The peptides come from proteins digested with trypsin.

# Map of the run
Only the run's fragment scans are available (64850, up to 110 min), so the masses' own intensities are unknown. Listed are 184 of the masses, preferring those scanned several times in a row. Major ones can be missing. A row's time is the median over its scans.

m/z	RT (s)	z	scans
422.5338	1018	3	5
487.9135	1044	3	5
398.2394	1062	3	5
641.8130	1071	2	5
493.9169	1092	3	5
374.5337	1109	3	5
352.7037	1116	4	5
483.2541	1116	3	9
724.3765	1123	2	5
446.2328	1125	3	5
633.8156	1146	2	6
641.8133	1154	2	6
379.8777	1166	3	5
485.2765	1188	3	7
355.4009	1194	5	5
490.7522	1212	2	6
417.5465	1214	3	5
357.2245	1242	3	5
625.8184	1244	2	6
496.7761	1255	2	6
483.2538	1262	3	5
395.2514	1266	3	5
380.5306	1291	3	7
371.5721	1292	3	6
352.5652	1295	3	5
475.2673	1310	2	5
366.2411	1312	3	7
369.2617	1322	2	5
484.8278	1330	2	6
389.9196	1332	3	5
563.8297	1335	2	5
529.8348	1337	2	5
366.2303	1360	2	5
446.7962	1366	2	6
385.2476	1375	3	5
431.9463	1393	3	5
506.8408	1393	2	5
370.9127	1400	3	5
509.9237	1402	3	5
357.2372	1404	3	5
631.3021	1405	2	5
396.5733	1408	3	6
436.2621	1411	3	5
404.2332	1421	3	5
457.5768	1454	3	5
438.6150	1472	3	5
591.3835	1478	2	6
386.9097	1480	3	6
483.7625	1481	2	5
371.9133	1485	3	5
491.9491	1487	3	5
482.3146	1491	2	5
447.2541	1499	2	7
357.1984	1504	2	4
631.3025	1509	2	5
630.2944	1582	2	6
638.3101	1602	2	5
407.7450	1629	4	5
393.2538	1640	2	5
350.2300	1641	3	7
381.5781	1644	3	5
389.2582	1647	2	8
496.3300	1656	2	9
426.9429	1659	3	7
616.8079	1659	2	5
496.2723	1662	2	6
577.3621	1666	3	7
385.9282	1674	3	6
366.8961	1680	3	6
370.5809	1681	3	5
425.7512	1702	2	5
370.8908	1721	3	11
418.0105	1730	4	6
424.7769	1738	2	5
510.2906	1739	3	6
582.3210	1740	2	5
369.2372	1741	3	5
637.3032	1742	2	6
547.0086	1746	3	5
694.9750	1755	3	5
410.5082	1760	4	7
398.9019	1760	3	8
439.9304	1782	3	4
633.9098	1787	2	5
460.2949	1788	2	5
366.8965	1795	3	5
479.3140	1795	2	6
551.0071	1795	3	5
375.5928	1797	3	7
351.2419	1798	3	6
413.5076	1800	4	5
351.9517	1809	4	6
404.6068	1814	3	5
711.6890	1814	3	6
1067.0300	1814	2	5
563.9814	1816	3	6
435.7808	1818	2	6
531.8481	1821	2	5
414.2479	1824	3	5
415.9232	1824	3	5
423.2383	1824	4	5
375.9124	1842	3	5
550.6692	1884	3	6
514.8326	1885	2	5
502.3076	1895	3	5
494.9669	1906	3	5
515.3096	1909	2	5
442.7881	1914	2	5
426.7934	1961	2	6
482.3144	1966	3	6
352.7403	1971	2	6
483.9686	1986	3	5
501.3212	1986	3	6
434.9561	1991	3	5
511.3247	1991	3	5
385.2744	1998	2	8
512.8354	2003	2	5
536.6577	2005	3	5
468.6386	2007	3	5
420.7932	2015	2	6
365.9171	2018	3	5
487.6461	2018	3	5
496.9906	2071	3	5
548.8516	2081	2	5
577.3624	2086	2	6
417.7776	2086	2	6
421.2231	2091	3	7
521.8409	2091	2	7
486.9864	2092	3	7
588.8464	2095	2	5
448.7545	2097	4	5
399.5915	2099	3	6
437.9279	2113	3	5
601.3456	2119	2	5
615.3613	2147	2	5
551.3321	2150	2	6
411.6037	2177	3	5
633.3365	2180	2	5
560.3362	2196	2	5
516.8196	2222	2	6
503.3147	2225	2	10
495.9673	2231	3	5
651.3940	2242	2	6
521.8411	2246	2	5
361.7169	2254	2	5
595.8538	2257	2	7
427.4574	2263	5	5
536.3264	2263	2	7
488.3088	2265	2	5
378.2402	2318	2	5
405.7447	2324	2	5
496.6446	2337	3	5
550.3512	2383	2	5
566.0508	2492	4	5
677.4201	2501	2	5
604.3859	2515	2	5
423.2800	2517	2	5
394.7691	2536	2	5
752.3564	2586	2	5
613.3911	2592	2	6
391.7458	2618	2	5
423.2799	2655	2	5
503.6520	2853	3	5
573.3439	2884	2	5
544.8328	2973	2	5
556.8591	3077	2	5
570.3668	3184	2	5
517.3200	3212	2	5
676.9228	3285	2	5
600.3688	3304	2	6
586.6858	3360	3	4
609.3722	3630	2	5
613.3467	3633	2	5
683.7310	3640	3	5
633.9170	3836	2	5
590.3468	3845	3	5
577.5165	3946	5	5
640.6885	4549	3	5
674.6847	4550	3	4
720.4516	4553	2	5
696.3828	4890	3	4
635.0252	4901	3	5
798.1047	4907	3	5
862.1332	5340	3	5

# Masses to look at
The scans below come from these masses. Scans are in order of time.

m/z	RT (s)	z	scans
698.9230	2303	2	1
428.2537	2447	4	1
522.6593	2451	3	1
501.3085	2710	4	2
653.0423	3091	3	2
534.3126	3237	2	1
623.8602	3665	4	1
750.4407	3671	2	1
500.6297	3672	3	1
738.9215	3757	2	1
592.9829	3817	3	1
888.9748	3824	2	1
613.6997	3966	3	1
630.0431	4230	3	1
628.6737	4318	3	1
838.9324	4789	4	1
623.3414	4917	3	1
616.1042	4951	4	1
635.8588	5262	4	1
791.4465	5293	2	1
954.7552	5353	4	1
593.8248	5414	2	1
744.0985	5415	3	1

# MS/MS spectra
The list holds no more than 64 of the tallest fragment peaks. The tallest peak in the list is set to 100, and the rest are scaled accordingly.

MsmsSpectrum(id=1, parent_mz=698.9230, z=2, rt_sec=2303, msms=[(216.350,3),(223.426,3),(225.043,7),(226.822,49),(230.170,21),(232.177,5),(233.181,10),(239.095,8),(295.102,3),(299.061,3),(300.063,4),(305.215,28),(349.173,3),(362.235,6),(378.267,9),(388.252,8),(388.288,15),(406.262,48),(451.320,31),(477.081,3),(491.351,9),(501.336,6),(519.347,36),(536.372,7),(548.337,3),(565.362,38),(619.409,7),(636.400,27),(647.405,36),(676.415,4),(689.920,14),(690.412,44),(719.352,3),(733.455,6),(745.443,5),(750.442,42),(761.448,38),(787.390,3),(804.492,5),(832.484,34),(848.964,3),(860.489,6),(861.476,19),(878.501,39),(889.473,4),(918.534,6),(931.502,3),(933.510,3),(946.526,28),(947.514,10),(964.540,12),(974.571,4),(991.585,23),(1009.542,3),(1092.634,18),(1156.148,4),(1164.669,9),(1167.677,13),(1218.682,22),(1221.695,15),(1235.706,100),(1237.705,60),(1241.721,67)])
Peak assignments:
451.320 y1
565.362 y2
636.400 y3
750.442 y4
878.501 y5
991.585 y6
406.262 b1
519.347 b2
647.405 b3
761.448 b4
832.484 b5
946.526 b6
548.337 y2-NH3
861.476 y5-NH3
501.336 b2-H2O
378.267 a1
491.351 a2
619.409 a3
733.455 a4
804.492 a5
918.534 a6
689.920 p-H2O^2
690.412 p-NH3^2
305.215 tag ion
Peptide call: [TMTpro]-TIQNANK[TMTpro] 99%

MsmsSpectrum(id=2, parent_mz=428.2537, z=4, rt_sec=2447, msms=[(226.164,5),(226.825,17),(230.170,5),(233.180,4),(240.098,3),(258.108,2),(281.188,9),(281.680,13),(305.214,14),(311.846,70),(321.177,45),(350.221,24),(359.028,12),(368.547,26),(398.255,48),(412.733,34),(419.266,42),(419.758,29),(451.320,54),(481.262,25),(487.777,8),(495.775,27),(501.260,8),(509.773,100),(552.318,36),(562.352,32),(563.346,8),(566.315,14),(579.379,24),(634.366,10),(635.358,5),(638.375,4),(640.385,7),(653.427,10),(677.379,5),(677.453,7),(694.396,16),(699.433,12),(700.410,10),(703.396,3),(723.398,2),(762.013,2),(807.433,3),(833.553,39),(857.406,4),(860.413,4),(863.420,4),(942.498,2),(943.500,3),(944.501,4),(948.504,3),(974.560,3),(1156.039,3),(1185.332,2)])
Peak assignments:
451.320 y1
226.164 y1^2
579.379 y2
412.733 b4^2
481.262 b5^2
321.177 b5^3
509.773 b6^2
566.315 b7^2
562.352 y2-NH3
281.680 y2-NH3^2
807.433 b4-NH3
943.500 b5-H2O
501.260 b6-NH3^2
305.214 tag ion
Peptide call: [TMTpro]-TFRDHGIQK[TMTpro] 85%

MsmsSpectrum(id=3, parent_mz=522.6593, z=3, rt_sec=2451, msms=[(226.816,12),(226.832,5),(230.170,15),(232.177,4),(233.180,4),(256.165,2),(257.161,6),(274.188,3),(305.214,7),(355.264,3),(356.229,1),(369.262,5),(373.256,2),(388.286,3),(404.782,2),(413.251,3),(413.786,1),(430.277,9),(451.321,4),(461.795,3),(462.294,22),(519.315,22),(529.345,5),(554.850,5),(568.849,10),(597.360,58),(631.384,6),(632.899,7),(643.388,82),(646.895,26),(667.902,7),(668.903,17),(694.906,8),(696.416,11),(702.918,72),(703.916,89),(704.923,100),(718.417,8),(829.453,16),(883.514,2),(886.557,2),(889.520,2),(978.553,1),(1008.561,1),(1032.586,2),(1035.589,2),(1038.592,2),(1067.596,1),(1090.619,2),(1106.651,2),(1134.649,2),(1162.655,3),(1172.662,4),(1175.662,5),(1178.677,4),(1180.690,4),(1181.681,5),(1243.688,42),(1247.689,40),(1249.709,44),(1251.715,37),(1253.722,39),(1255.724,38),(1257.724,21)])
Peak assignments:
274.188 y2
373.256 y3
430.277 y4
529.345 y5
643.388 y6
829.453 y8
369.262 b1^2
404.782 b2^2
462.294 b3^2
519.315 b4^2
568.849 b5^2
597.360 b6^2
646.895 b7^2
257.161 y2-NH3
356.229 y3-NH3
413.251 y4-NH3
256.165 internal VGV
305.214 tag ion
Peptide call: [TMTpro]-K[TMTpro]ADNVGVVR 99%

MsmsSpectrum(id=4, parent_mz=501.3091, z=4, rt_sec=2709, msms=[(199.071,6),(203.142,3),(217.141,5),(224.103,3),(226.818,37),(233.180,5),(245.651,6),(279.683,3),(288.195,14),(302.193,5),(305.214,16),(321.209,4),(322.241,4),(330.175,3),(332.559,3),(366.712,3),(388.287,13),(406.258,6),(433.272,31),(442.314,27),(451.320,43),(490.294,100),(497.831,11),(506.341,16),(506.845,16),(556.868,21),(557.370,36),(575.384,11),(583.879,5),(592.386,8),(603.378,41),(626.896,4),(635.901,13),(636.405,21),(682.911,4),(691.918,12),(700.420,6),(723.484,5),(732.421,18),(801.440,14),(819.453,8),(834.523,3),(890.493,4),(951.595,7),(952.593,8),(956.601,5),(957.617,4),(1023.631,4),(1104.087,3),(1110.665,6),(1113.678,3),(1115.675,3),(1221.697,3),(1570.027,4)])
Peak assignments:
451.320 y1
442.314 y2^2
506.341 y3^2
556.868 y4^2
592.386 y5^2
635.901 y6^2
700.420 y7^2
433.272 b1
490.294 b2
603.378 b3
732.421 b4
819.453 b5
890.493 b6
497.831 y3-NH3^2
626.896 y6-H2O^2
801.440 b5-H2O
575.384 a3
305.214 tag ion
506.845 y3^2 iso1
Peptide call: [TMTpro]-QGIESATQK[TMTpro]K[TMTpro] 99%

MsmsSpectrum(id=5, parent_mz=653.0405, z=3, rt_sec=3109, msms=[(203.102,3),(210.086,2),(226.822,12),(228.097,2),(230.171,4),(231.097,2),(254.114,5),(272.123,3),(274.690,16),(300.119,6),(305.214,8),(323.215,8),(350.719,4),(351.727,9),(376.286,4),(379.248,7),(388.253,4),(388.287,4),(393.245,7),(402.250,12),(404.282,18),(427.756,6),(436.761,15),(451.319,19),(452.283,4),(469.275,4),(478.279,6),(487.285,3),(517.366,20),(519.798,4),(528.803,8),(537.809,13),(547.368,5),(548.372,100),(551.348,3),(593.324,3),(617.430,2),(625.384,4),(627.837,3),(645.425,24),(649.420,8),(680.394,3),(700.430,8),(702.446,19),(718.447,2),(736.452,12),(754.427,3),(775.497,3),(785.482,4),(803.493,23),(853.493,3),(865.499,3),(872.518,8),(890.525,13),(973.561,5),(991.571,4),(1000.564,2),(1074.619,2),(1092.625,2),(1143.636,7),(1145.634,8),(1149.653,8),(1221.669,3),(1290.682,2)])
Peak assignments:
451.319 y1
548.372 y2
274.690 y2^2
649.420 y3
736.452 y4
865.499 y5
404.282 b1
517.366 b2
645.425 b3
702.446 b4
803.493 b5
890.525 b6
991.571 b7
1092.625 b8
1221.669 b9
718.447 y4-H2O
785.482 b5-H2O
872.518 b6-H2O
973.561 b7-H2O
1074.619 b8-H2O
1290.682 b10-H2O
376.286 a1
617.430 a3
775.497 a5
203.102 internal TT
231.097 internal TE
305.214 tag ion
Peptide call: [TMTpro]-VLQGTSTTESTPK[TMTpro] 99%

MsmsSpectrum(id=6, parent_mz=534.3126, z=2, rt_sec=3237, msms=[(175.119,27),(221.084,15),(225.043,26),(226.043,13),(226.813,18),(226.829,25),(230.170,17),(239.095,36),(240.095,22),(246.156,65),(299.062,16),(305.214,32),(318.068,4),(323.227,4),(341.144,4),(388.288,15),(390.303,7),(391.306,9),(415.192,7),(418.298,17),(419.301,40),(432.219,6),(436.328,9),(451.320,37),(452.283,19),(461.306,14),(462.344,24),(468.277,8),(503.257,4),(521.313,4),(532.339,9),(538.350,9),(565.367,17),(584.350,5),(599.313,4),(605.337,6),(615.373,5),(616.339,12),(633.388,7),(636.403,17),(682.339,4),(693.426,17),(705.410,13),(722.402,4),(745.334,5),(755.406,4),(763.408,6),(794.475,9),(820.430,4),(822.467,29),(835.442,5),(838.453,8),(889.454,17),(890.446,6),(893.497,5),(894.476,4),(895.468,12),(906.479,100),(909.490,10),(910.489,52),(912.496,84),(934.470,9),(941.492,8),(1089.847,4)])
Peak assignments:
175.119 y1
246.156 y2
432.219 y4
503.257 y5
616.339 y6
452.283 b1
565.367 b2
636.403 b3
693.426 b4
822.467 b5
893.497 b6
415.192 y4-NH3
599.313 y6-NH3
794.475 a5
305.214 tag ion
Peptide call: [TMTpro]-FLAGEAR 99%

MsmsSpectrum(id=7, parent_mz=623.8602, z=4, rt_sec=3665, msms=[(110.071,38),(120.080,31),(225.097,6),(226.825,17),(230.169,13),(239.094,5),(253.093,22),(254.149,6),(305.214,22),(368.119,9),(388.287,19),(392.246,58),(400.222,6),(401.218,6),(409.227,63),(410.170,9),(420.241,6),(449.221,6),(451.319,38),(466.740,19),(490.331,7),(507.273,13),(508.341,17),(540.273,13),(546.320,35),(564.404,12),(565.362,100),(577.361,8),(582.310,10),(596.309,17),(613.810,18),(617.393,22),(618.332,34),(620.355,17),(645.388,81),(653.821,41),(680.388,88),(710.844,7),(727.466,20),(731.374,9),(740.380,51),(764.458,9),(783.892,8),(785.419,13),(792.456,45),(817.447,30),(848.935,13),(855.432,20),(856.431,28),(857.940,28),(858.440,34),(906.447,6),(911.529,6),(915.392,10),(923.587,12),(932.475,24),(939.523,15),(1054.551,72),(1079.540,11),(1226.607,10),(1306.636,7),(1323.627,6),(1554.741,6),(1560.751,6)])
Peak assignments:
451.319 y1
564.404 y2
727.466 y3
923.587 y5
420.241 b1
507.273 b2
620.355 b3
906.447 b6
785.419 b10^2
392.246 a1
305.214 tag ion
Peptide call: [TMTpro]-DSLGNDSSGK[TMTpro]PVYLK[TMTpro] 90%
Further peaks fit a co-eluting peptide: [TMTpro]-SPGVFFDHDGGK[TMTpro] [z=3] - y2 508.341, b3 546.320, y3 565.362, b4 645.388, y4 680.388, b5 792.456, y5 817.447, y6 932.475, b6 939.523, b7 1054.551, y7 1079.540, y8 1226.607, b9 1306.636

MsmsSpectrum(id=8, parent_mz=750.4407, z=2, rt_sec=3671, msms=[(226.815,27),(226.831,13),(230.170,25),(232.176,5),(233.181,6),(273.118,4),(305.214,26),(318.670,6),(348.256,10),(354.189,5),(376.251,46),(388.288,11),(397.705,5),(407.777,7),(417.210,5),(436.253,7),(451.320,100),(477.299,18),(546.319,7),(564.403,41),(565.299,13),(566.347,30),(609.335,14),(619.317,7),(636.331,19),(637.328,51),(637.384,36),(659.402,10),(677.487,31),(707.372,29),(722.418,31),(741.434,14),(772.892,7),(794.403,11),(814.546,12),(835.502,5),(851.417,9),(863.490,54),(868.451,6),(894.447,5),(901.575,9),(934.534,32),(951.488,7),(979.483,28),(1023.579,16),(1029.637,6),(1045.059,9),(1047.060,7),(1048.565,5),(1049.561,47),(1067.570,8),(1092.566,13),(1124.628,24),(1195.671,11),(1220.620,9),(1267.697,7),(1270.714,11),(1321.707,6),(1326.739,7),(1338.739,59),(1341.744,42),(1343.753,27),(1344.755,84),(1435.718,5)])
Peak assignments:
451.320 y1
566.347 y2
637.384 y3
1023.579 y6
1124.628 y7
376.251 b1
477.299 b2
637.328 b3
863.490 b5
934.534 b6
1049.561 b7
619.317 b3-H2O
348.256 a1
609.335 a3
835.502 a5
741.434 p-H2O^2
305.214 tag ion
Peptide call: [TMTpro]-ATC[Carbamidomethyl]ILADK[TMTpro] 50%; alternatively [TMTpro]-ATC[Carbamidomethyl]LLADK[TMTpro] 50%

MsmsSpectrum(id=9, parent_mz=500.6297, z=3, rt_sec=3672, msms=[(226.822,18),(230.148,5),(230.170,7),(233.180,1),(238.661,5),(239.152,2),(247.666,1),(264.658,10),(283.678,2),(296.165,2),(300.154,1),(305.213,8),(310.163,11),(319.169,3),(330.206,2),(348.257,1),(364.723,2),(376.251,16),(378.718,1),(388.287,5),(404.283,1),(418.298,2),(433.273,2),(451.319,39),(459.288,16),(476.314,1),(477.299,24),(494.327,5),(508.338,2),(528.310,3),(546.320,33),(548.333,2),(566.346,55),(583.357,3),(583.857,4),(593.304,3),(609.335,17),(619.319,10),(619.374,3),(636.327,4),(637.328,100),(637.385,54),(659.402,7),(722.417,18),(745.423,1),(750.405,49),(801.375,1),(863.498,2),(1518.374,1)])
Peak assignments:
451.319 y1
566.346 y2
283.678 y2^2
637.385 y3
376.251 b1
477.299 b2
637.328 b3
863.498 b5
548.333 y2-H2O
619.374 y3-H2O
459.288 b2-H2O
619.319 b3-H2O
348.257 a1
609.335 a3
300.154 internal LAD
305.213 tag ion
Peptide call: [TMTpro]-ATC[Carbamidomethyl]ILADK[TMTpro] 50%; alternatively [TMTpro]-ATC[Carbamidomethyl]LLADK[TMTpro] 50%

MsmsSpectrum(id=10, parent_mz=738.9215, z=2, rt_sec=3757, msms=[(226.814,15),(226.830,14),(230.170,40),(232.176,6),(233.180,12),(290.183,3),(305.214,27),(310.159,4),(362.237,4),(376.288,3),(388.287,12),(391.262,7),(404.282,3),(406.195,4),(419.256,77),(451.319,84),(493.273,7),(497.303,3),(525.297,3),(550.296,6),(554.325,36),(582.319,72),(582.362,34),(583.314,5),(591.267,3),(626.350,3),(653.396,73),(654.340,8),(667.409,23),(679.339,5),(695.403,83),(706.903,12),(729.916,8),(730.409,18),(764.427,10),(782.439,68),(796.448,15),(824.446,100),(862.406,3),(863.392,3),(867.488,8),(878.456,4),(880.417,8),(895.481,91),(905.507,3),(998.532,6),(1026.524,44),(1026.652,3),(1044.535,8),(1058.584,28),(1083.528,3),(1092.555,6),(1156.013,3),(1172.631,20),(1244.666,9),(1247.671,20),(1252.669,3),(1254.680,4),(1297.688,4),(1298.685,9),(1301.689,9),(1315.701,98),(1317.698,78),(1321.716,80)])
Peak assignments:
451.319 y1
582.362 y2
653.396 y3
782.439 y4
1058.584 y6
419.256 b1
582.319 b2
695.403 b3
824.446 b4
895.481 b5
1026.524 b6
764.427 y4-H2O
878.456 b5-NH3
391.262 a1
554.325 a2
667.409 a3
796.448 a4
867.488 a5
998.532 a6
729.916 p-H2O^2
730.409 p-NH3^2
406.195 internal YIE
305.214 tag ion
Peptide call: [TMTpro]-NYIEAMK[TMTpro] 99%

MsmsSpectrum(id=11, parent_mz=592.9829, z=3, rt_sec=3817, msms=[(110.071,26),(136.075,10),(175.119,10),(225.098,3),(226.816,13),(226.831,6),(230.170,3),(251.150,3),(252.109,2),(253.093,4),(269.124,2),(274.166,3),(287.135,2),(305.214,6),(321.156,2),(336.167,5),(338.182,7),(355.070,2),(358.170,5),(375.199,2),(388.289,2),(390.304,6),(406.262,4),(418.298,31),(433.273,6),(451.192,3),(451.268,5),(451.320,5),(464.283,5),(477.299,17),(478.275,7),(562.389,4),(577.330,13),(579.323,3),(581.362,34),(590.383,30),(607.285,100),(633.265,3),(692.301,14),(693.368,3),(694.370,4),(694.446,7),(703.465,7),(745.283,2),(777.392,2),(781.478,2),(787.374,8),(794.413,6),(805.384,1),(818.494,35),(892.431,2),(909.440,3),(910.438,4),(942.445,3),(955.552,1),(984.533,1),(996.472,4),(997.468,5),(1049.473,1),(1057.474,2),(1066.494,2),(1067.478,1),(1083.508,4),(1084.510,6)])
Peak assignments:
175.119 y1
338.182 y2
451.268 y3
579.323 y4
693.368 y5
794.413 y6
909.440 y7
996.472 y8
1083.508 y9
418.298 b1
581.362 b2
694.446 b3
781.478 b4
321.156 y2-NH3
777.392 y6-NH3
390.304 a1
136.075 immonium Y
305.214 tag ion
997.468 y8 iso1
Peptide call: [TMTpro]-IYISSDTNQIYR 90%

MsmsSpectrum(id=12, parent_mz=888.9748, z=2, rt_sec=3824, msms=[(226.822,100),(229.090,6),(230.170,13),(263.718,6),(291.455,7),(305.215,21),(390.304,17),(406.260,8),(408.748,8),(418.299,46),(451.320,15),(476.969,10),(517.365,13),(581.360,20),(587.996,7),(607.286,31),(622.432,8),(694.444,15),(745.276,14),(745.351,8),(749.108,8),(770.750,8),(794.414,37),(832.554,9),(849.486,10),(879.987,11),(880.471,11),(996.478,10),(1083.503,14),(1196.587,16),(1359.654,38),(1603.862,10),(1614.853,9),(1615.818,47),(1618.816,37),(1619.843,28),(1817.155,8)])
Same neutral mass as scan 11, at another charge and at about the same time. Recurring here: scan 11's b1, b2, b3, y6, y8 and y9.
Peak assignments:
794.414 y6
996.478 y8
1083.503 y9
1196.587 y10
1359.654 y11
418.299 b1
581.360 b2
694.444 b3
390.304 a1
305.215 tag ion
Peptide call: [TMTpro]-IYISSDTNQIYR 90%

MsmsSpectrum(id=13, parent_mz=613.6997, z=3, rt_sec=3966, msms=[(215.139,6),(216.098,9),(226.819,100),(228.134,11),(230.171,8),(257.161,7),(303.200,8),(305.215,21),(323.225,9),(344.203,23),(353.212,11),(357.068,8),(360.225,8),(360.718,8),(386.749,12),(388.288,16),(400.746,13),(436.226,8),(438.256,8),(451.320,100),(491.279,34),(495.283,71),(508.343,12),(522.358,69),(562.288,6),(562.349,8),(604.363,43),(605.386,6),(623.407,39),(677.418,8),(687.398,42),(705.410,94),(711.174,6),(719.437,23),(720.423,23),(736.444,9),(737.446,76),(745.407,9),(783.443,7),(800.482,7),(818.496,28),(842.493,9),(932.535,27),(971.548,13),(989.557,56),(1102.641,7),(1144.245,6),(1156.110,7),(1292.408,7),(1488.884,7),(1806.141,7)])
Peak assignments:
451.320 y1
522.358 y2
623.407 y3
737.446 y4
491.279 b2
604.363 b3
705.410 b4
818.496 b5
932.535 b6
989.557 b7
1102.641 b8
303.200 y3-H2O^2
719.437 y4-H2O
720.423 y4-NH3
360.225 y4-H2O^2
360.718 y4-NH3^2
687.398 b4-H2O
800.482 b5-H2O
971.548 b7-H2O
677.418 a4
215.139 internal LT
216.098 internal NT
228.134 internal LN
305.215 tag ion
Peptide call: [TMTpro]-GELTLNGINTAK[TMTpro] 99%

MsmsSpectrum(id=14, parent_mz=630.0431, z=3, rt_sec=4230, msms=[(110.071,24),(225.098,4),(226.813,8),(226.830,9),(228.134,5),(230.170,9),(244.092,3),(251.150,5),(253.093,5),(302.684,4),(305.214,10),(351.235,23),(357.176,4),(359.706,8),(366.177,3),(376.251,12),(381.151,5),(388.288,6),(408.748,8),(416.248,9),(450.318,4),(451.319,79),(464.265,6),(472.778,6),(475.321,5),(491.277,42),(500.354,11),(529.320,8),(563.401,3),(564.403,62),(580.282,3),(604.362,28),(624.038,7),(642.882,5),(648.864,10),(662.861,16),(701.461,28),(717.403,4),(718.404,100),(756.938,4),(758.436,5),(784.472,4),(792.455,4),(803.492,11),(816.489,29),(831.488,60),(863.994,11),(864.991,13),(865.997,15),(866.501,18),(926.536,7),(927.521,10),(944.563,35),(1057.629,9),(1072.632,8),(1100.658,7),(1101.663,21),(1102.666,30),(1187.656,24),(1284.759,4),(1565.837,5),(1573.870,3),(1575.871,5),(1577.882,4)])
Peak assignments:
451.319 y1
564.403 y2
701.461 y3
351.235 y3^2
816.489 y4
408.748 y4^2
472.778 y5^2
1057.629 y6
529.320 y6^2
1284.759 y8
642.882 y8^2
756.938 y10^2
376.251 b1
491.277 b2
604.362 b3
718.404 b4
831.488 b5
1072.632 b7
1187.656 b8
662.861 b9^2
926.536 y5-H2O
927.521 y5-NH3
464.265 y5-NH3^2
803.492 a5
624.038 p-H2O^3
944.563 p^2
225.098 internal DH-CO
228.134 internal IN
244.092 internal QD
251.150 internal HL
253.093 internal DH
357.176 internal LQD
366.177 internal DHL
381.151 internal QDH
110.071 immonium H
305.214 tag ion
Peptide call: [TMTpro]-ADINLLQDHLK[TMTpro] 99%

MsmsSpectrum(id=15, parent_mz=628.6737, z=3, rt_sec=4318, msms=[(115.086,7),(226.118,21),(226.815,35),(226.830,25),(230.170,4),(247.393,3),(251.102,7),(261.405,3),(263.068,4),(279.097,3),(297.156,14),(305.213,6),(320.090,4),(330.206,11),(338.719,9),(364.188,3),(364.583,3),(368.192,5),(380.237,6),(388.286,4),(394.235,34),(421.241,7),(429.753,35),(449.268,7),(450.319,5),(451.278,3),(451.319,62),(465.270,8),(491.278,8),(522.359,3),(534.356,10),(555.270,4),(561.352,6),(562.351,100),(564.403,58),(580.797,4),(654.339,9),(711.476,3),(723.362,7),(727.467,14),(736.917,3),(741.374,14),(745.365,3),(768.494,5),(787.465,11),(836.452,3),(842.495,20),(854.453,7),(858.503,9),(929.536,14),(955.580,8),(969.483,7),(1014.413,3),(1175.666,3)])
Peak assignments:
451.319 y1
564.403 y2
711.476 y3
768.494 y4
491.278 b2
654.339 b3
741.374 b4
854.453 b5
969.483 b6
723.362 b4-H2O
836.452 b5-H2O
320.090 internal DM[Oxidation]G
364.188 internal YSI
305.213 tag ion
Peptide call: [TMTpro]-ADYSIDM[Oxidation]GFIK[TMTpro] 99%

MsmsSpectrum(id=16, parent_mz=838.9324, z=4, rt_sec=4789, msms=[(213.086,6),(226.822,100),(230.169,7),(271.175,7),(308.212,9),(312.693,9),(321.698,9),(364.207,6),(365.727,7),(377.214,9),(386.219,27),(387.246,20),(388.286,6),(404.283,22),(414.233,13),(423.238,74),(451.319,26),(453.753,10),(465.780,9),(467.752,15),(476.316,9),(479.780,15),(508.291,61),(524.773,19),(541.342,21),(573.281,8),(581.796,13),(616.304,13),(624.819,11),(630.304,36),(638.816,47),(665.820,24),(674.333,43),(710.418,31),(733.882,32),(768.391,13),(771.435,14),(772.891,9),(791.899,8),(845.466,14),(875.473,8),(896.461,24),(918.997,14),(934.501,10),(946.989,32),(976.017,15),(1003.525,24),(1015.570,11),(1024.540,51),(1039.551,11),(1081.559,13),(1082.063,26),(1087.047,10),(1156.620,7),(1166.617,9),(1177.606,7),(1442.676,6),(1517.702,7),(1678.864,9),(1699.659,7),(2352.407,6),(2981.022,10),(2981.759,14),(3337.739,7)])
Peak assignments:
451.319 y1
1156.620 y7
733.882 y9^2
1678.864 y11
896.461 y12^2
946.989 y13^2
1003.525 y14^2
404.283 b1
541.342 b2
271.175 b2^2
321.698 b3^2
771.435 b4
386.219 b4^2
934.501 b5
467.752 b5^2
524.773 b6^2
581.796 b7^2
638.816 b8^2
674.333 b9^2
312.693 b3-H2O^2
377.214 b4-H2O^2
573.281 b7-NH3^2
630.304 b8-NH3^2
665.820 b9-NH3^2
772.891 b11-NH3^2
1442.676 b22-H2O^2
213.086 internal PD
Peptide call: [TMTpro]-VHTEYNNNALTLPDYFTGRFEDK[TMTpro] 99%

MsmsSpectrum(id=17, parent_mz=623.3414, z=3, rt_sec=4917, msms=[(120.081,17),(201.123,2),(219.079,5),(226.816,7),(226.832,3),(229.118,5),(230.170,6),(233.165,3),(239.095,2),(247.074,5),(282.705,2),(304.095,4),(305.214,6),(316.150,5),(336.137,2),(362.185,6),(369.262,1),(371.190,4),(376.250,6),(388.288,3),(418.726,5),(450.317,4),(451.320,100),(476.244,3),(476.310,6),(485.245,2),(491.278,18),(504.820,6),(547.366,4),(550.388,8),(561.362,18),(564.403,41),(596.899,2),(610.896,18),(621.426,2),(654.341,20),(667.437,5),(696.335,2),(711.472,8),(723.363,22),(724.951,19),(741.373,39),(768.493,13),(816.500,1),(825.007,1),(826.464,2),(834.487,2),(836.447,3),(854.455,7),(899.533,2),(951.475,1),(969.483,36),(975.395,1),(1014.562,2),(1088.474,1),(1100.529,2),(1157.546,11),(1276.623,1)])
Relative to scan 15, the neutral mass is about 16.00 Da lighter. Recurring here: scan 15's b3, b4, b5, b6, y1, y2, y3 and y4.
Peak assignments:
451.320 y1
564.403 y2
282.705 y2^2
711.472 y3
768.493 y4
899.533 y5
1014.562 y6
376.250 b1
491.278 b2
654.341 b3
741.373 b4
854.455 b5
969.483 b6
1100.529 b7
1157.546 b8
723.363 b4-H2O
836.447 b5-H2O
951.475 b6-H2O
826.464 a5
201.123 internal SI
219.079 internal DM-CO
229.118 internal ID
247.074 internal DM
304.095 internal DMG
316.150 internal SID
336.137 internal MGF
120.081 immonium F
305.214 tag ion
Peptide call: [TMTpro]-ADYSIDMGFIK[TMTpro] 99%

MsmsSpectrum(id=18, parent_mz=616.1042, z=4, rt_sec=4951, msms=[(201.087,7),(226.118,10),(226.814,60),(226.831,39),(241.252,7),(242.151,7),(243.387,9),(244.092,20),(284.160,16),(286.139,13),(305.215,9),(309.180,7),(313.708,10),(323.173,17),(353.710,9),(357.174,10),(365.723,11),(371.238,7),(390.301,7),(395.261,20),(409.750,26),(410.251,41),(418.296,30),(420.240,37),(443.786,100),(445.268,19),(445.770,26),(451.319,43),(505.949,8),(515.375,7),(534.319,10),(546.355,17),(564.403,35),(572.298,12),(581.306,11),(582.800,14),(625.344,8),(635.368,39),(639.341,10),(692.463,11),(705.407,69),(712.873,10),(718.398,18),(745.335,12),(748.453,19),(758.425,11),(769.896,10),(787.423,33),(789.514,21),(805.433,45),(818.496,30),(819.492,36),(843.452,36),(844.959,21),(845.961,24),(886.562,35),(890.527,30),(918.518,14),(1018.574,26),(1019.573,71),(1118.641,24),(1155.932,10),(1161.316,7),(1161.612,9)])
Peak assignments:
451.319 y1
564.403 y2
692.463 y3
789.514 y4
395.261 y4^2
886.562 y5
443.786 y5^2
418.296 b1
546.355 b2
718.398 b4
805.433 b5
918.518 b6
1161.612 b8
787.423 b5-H2O
390.301 a1
890.527 a6
286.139 internal DVA
323.173 internal PPQ
357.174 internal IQD
305.215 tag ion
Peptide call: [TMTpro]-LQDGSIQDVAMIPPQIK[TMTpro] 99%

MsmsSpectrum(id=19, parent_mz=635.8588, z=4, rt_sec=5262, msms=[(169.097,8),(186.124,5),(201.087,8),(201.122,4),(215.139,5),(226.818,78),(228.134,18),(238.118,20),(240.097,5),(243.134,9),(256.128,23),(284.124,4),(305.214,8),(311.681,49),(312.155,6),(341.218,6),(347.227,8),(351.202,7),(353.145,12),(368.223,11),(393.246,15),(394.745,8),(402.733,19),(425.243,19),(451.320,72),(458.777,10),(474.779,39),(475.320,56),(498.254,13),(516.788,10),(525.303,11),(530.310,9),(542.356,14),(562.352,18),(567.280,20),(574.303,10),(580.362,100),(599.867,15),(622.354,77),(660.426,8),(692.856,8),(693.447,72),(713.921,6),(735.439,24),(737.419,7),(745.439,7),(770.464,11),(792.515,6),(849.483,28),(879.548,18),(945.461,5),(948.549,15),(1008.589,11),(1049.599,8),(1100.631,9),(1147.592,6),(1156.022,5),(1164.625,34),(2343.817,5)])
Peak assignments:
451.320 y1
580.362 y2
693.447 y3
347.227 y3^2
792.515 y4
879.548 y5
1008.589 y6
475.320 b2
622.354 b3
735.439 b4
849.483 b5
948.549 b6
1049.599 b7
1164.625 b8
562.352 y2-H2O
1100.631 b8-CH4SO
1147.592 b8-NH3
169.097 internal PA
201.122 internal VT
215.139 internal IE-CO
228.134 internal LN
238.118 internal PAS-H2O
243.134 internal IE
256.128 internal PAS
284.124 internal DPA
498.254 internal PASIE
305.214 tag ion
Peptide call: [TMTpro]-GLM[Oxidation]LNVTDPASIESVLEK[TMTpro] 99%

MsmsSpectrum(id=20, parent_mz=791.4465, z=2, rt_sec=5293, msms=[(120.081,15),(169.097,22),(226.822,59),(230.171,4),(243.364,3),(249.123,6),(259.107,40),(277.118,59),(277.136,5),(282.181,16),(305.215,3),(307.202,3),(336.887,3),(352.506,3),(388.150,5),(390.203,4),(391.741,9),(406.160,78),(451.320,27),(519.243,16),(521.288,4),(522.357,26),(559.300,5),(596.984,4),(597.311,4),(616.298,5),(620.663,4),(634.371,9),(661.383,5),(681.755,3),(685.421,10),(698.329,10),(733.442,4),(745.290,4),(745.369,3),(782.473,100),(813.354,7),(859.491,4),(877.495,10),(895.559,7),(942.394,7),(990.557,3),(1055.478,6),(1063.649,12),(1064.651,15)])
Peak assignments:
451.320 y1
522.357 y2
685.421 y3
782.473 y4
895.559 y5
1063.649 y7
277.118 b2
406.160 b3
519.243 b4
616.298 b5
259.107 b2-H2O
388.150 b3-H2O
249.123 a2
169.097 internal PA
282.181 internal LPA
390.203 internal FEL
120.081 immonium F
305.215 tag ion
1064.651 y7 iso1
Peptide call: [Acetyl]-SFELPALPYAK[TMTpro] 99%

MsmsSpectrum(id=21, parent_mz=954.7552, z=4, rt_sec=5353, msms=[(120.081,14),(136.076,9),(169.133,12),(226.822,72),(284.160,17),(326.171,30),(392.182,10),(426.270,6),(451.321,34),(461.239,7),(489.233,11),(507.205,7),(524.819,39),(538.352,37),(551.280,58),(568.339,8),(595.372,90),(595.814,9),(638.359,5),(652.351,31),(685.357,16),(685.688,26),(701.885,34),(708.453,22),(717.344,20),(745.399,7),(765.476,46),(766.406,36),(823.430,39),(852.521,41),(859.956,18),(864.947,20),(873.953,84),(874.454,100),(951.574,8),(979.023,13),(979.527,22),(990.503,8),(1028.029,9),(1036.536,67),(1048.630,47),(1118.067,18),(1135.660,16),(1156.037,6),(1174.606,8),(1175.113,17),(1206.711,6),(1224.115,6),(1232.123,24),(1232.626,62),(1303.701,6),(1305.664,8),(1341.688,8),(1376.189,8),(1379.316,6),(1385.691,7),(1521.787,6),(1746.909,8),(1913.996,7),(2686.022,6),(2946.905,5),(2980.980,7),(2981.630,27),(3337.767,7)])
Peak assignments:
451.321 y1
538.352 y2
595.372 y3
708.453 y4
765.476 y5
852.521 y6
951.574 y7
1048.630 y8
524.819 y8^2
1135.660 y9
568.339 y9^2
1206.711 y10
551.280 b2
990.503 b6
595.814 b8^2
1303.701 b9
652.351 b9^2
701.885 b10^2
766.406 b11^2
823.430 b12^2
1746.909 b13
873.953 b13^2
979.023 b15^2
1036.536 b16^2
1118.067 b17^2
1174.606 b18^2
1232.123 b19^2
1305.664 b20^2
864.947 b13-H2O^2
1028.029 b16-NH3^2
1376.189 b22-NH3^2
284.160 internal SPV
326.171 internal PID
392.182 internal IDY
489.233 internal PIDY
507.205 internal DYLD
717.344 internal PIDYLD
120.081 immonium F
136.076 immonium Y
874.454 b13^2 iso1
979.527 b15^2 iso1
1175.113 b18^2 iso1
1232.626 b19^2 iso1
Peptide call: [TMTpro]-MDPARDTVLVENTPIDYLDFASPVSGLGSK[TMTpro] 99%

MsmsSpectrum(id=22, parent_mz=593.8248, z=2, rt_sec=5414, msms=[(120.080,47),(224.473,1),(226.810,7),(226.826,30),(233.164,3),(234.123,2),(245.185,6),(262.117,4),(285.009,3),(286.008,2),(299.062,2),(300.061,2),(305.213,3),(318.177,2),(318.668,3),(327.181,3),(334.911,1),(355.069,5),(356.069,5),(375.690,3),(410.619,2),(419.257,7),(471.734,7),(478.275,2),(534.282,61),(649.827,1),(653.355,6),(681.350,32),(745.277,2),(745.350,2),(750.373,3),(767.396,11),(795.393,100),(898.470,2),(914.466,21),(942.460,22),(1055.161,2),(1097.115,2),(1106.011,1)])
Peak assignments:
245.185 y2
419.257 b1
534.282 b2
681.350 b3
795.393 b4
942.460 b5
750.373 y6-H2O
767.396 a4
914.466 a5
234.123 internal FN-CO
262.117 internal FN
120.080 immonium F
305.213 tag ion
Peptide call: [TMTpro]-NDFNFIL 95%

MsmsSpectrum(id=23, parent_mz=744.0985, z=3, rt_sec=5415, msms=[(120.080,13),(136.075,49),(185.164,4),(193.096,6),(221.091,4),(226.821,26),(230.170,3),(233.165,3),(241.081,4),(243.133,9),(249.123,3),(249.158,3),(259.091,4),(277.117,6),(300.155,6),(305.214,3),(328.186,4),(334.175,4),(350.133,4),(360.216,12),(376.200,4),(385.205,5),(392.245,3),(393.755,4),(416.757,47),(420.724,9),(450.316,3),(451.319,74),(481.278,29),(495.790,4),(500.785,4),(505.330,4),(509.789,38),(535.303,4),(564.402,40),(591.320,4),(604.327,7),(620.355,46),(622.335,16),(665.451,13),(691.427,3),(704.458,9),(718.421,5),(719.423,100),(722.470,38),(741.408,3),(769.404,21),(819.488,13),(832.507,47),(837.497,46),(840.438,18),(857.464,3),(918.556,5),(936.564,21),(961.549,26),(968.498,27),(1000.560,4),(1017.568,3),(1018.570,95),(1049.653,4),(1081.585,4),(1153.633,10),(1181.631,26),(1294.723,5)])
Peak assignments:
451.319 y1
564.402 y2
665.451 y3
722.470 y4
837.497 y5
936.564 y6
1049.653 y7
392.245 b1
505.330 b2
620.355 b3
719.423 b4
832.507 b5
961.549 b6
1018.570 b7
1181.631 b8
1294.723 b9
704.458 y4-H2O
819.488 y5-H2O
918.556 y6-H2O
1000.560 b7-H2O
691.427 a4
1153.633 a8
193.096 internal GY-CO
221.091 internal GY
243.133 internal LE
300.155 internal LEG
328.186 internal LDV
334.175 internal GYL
350.133 internal EGY
385.205 internal LVDG
136.075 immonium Y
305.214 tag ion
Peptide call: [TMTpro]-SLDVLEGYLVDGTLK[TMTpro] 99%

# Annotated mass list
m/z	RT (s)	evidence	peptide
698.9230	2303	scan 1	[TMTpro]-TIQNANK[TMTpro]
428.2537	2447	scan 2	[TMTpro]-TFRDHGIQK[TMTpro]
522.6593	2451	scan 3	[TMTpro]-K[TMTpro]ADNVGVVR
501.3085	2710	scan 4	[TMTpro]-QGIESATQK[TMTpro]K[TMTpro]
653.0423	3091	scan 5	[TMTpro]-VLQGTSTTESTPK[TMTpro]
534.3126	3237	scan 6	[TMTpro]-FLAGEAR
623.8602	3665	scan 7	[TMTpro]-DSLGNDSSGK[TMTpro]PVYLK[TMTpro]
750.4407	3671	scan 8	[TMTpro]-ATC[Carbamidomethyl]ILADK[TMTpro] (I or L uncertain)
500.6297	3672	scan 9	[TMTpro]-ATC[Carbamidomethyl]ILADK[TMTpro] (I or L uncertain)
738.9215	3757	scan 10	[TMTpro]-NYIEAMK[TMTpro]
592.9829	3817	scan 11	[TMTpro]-IYISSDTNQIYR
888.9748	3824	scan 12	[TMTpro]-IYISSDTNQIYR
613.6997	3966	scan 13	[TMTpro]-GELTLNGINTAK[TMTpro]
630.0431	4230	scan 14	[TMTpro]-ADINLLQDHLK[TMTpro]
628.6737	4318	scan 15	[TMTpro]-ADYSIDM[Oxidation]GFIK[TMTpro]
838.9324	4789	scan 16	[TMTpro]-VHTEYNNNALTLPDYFTGRFEDK[TMTpro]
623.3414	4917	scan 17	[TMTpro]-ADYSIDMGFIK[TMTpro]
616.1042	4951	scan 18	[TMTpro]-LQDGSIQDVAMIPPQIK[TMTpro]
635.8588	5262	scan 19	[TMTpro]-GLM[Oxidation]LNVTDPASIESVLEK[TMTpro]
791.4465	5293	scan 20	[Acetyl]-SFELPALPYAK[TMTpro]
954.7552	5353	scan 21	[TMTpro]-MDPARDTVLVENTPIDYLDFASPVSGLGSK[TMTpro]
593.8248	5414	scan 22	[TMTpro]-NDFNFIL
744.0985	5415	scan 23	[TMTpro]-SLDVLEGYLVDGTLK[TMTpro]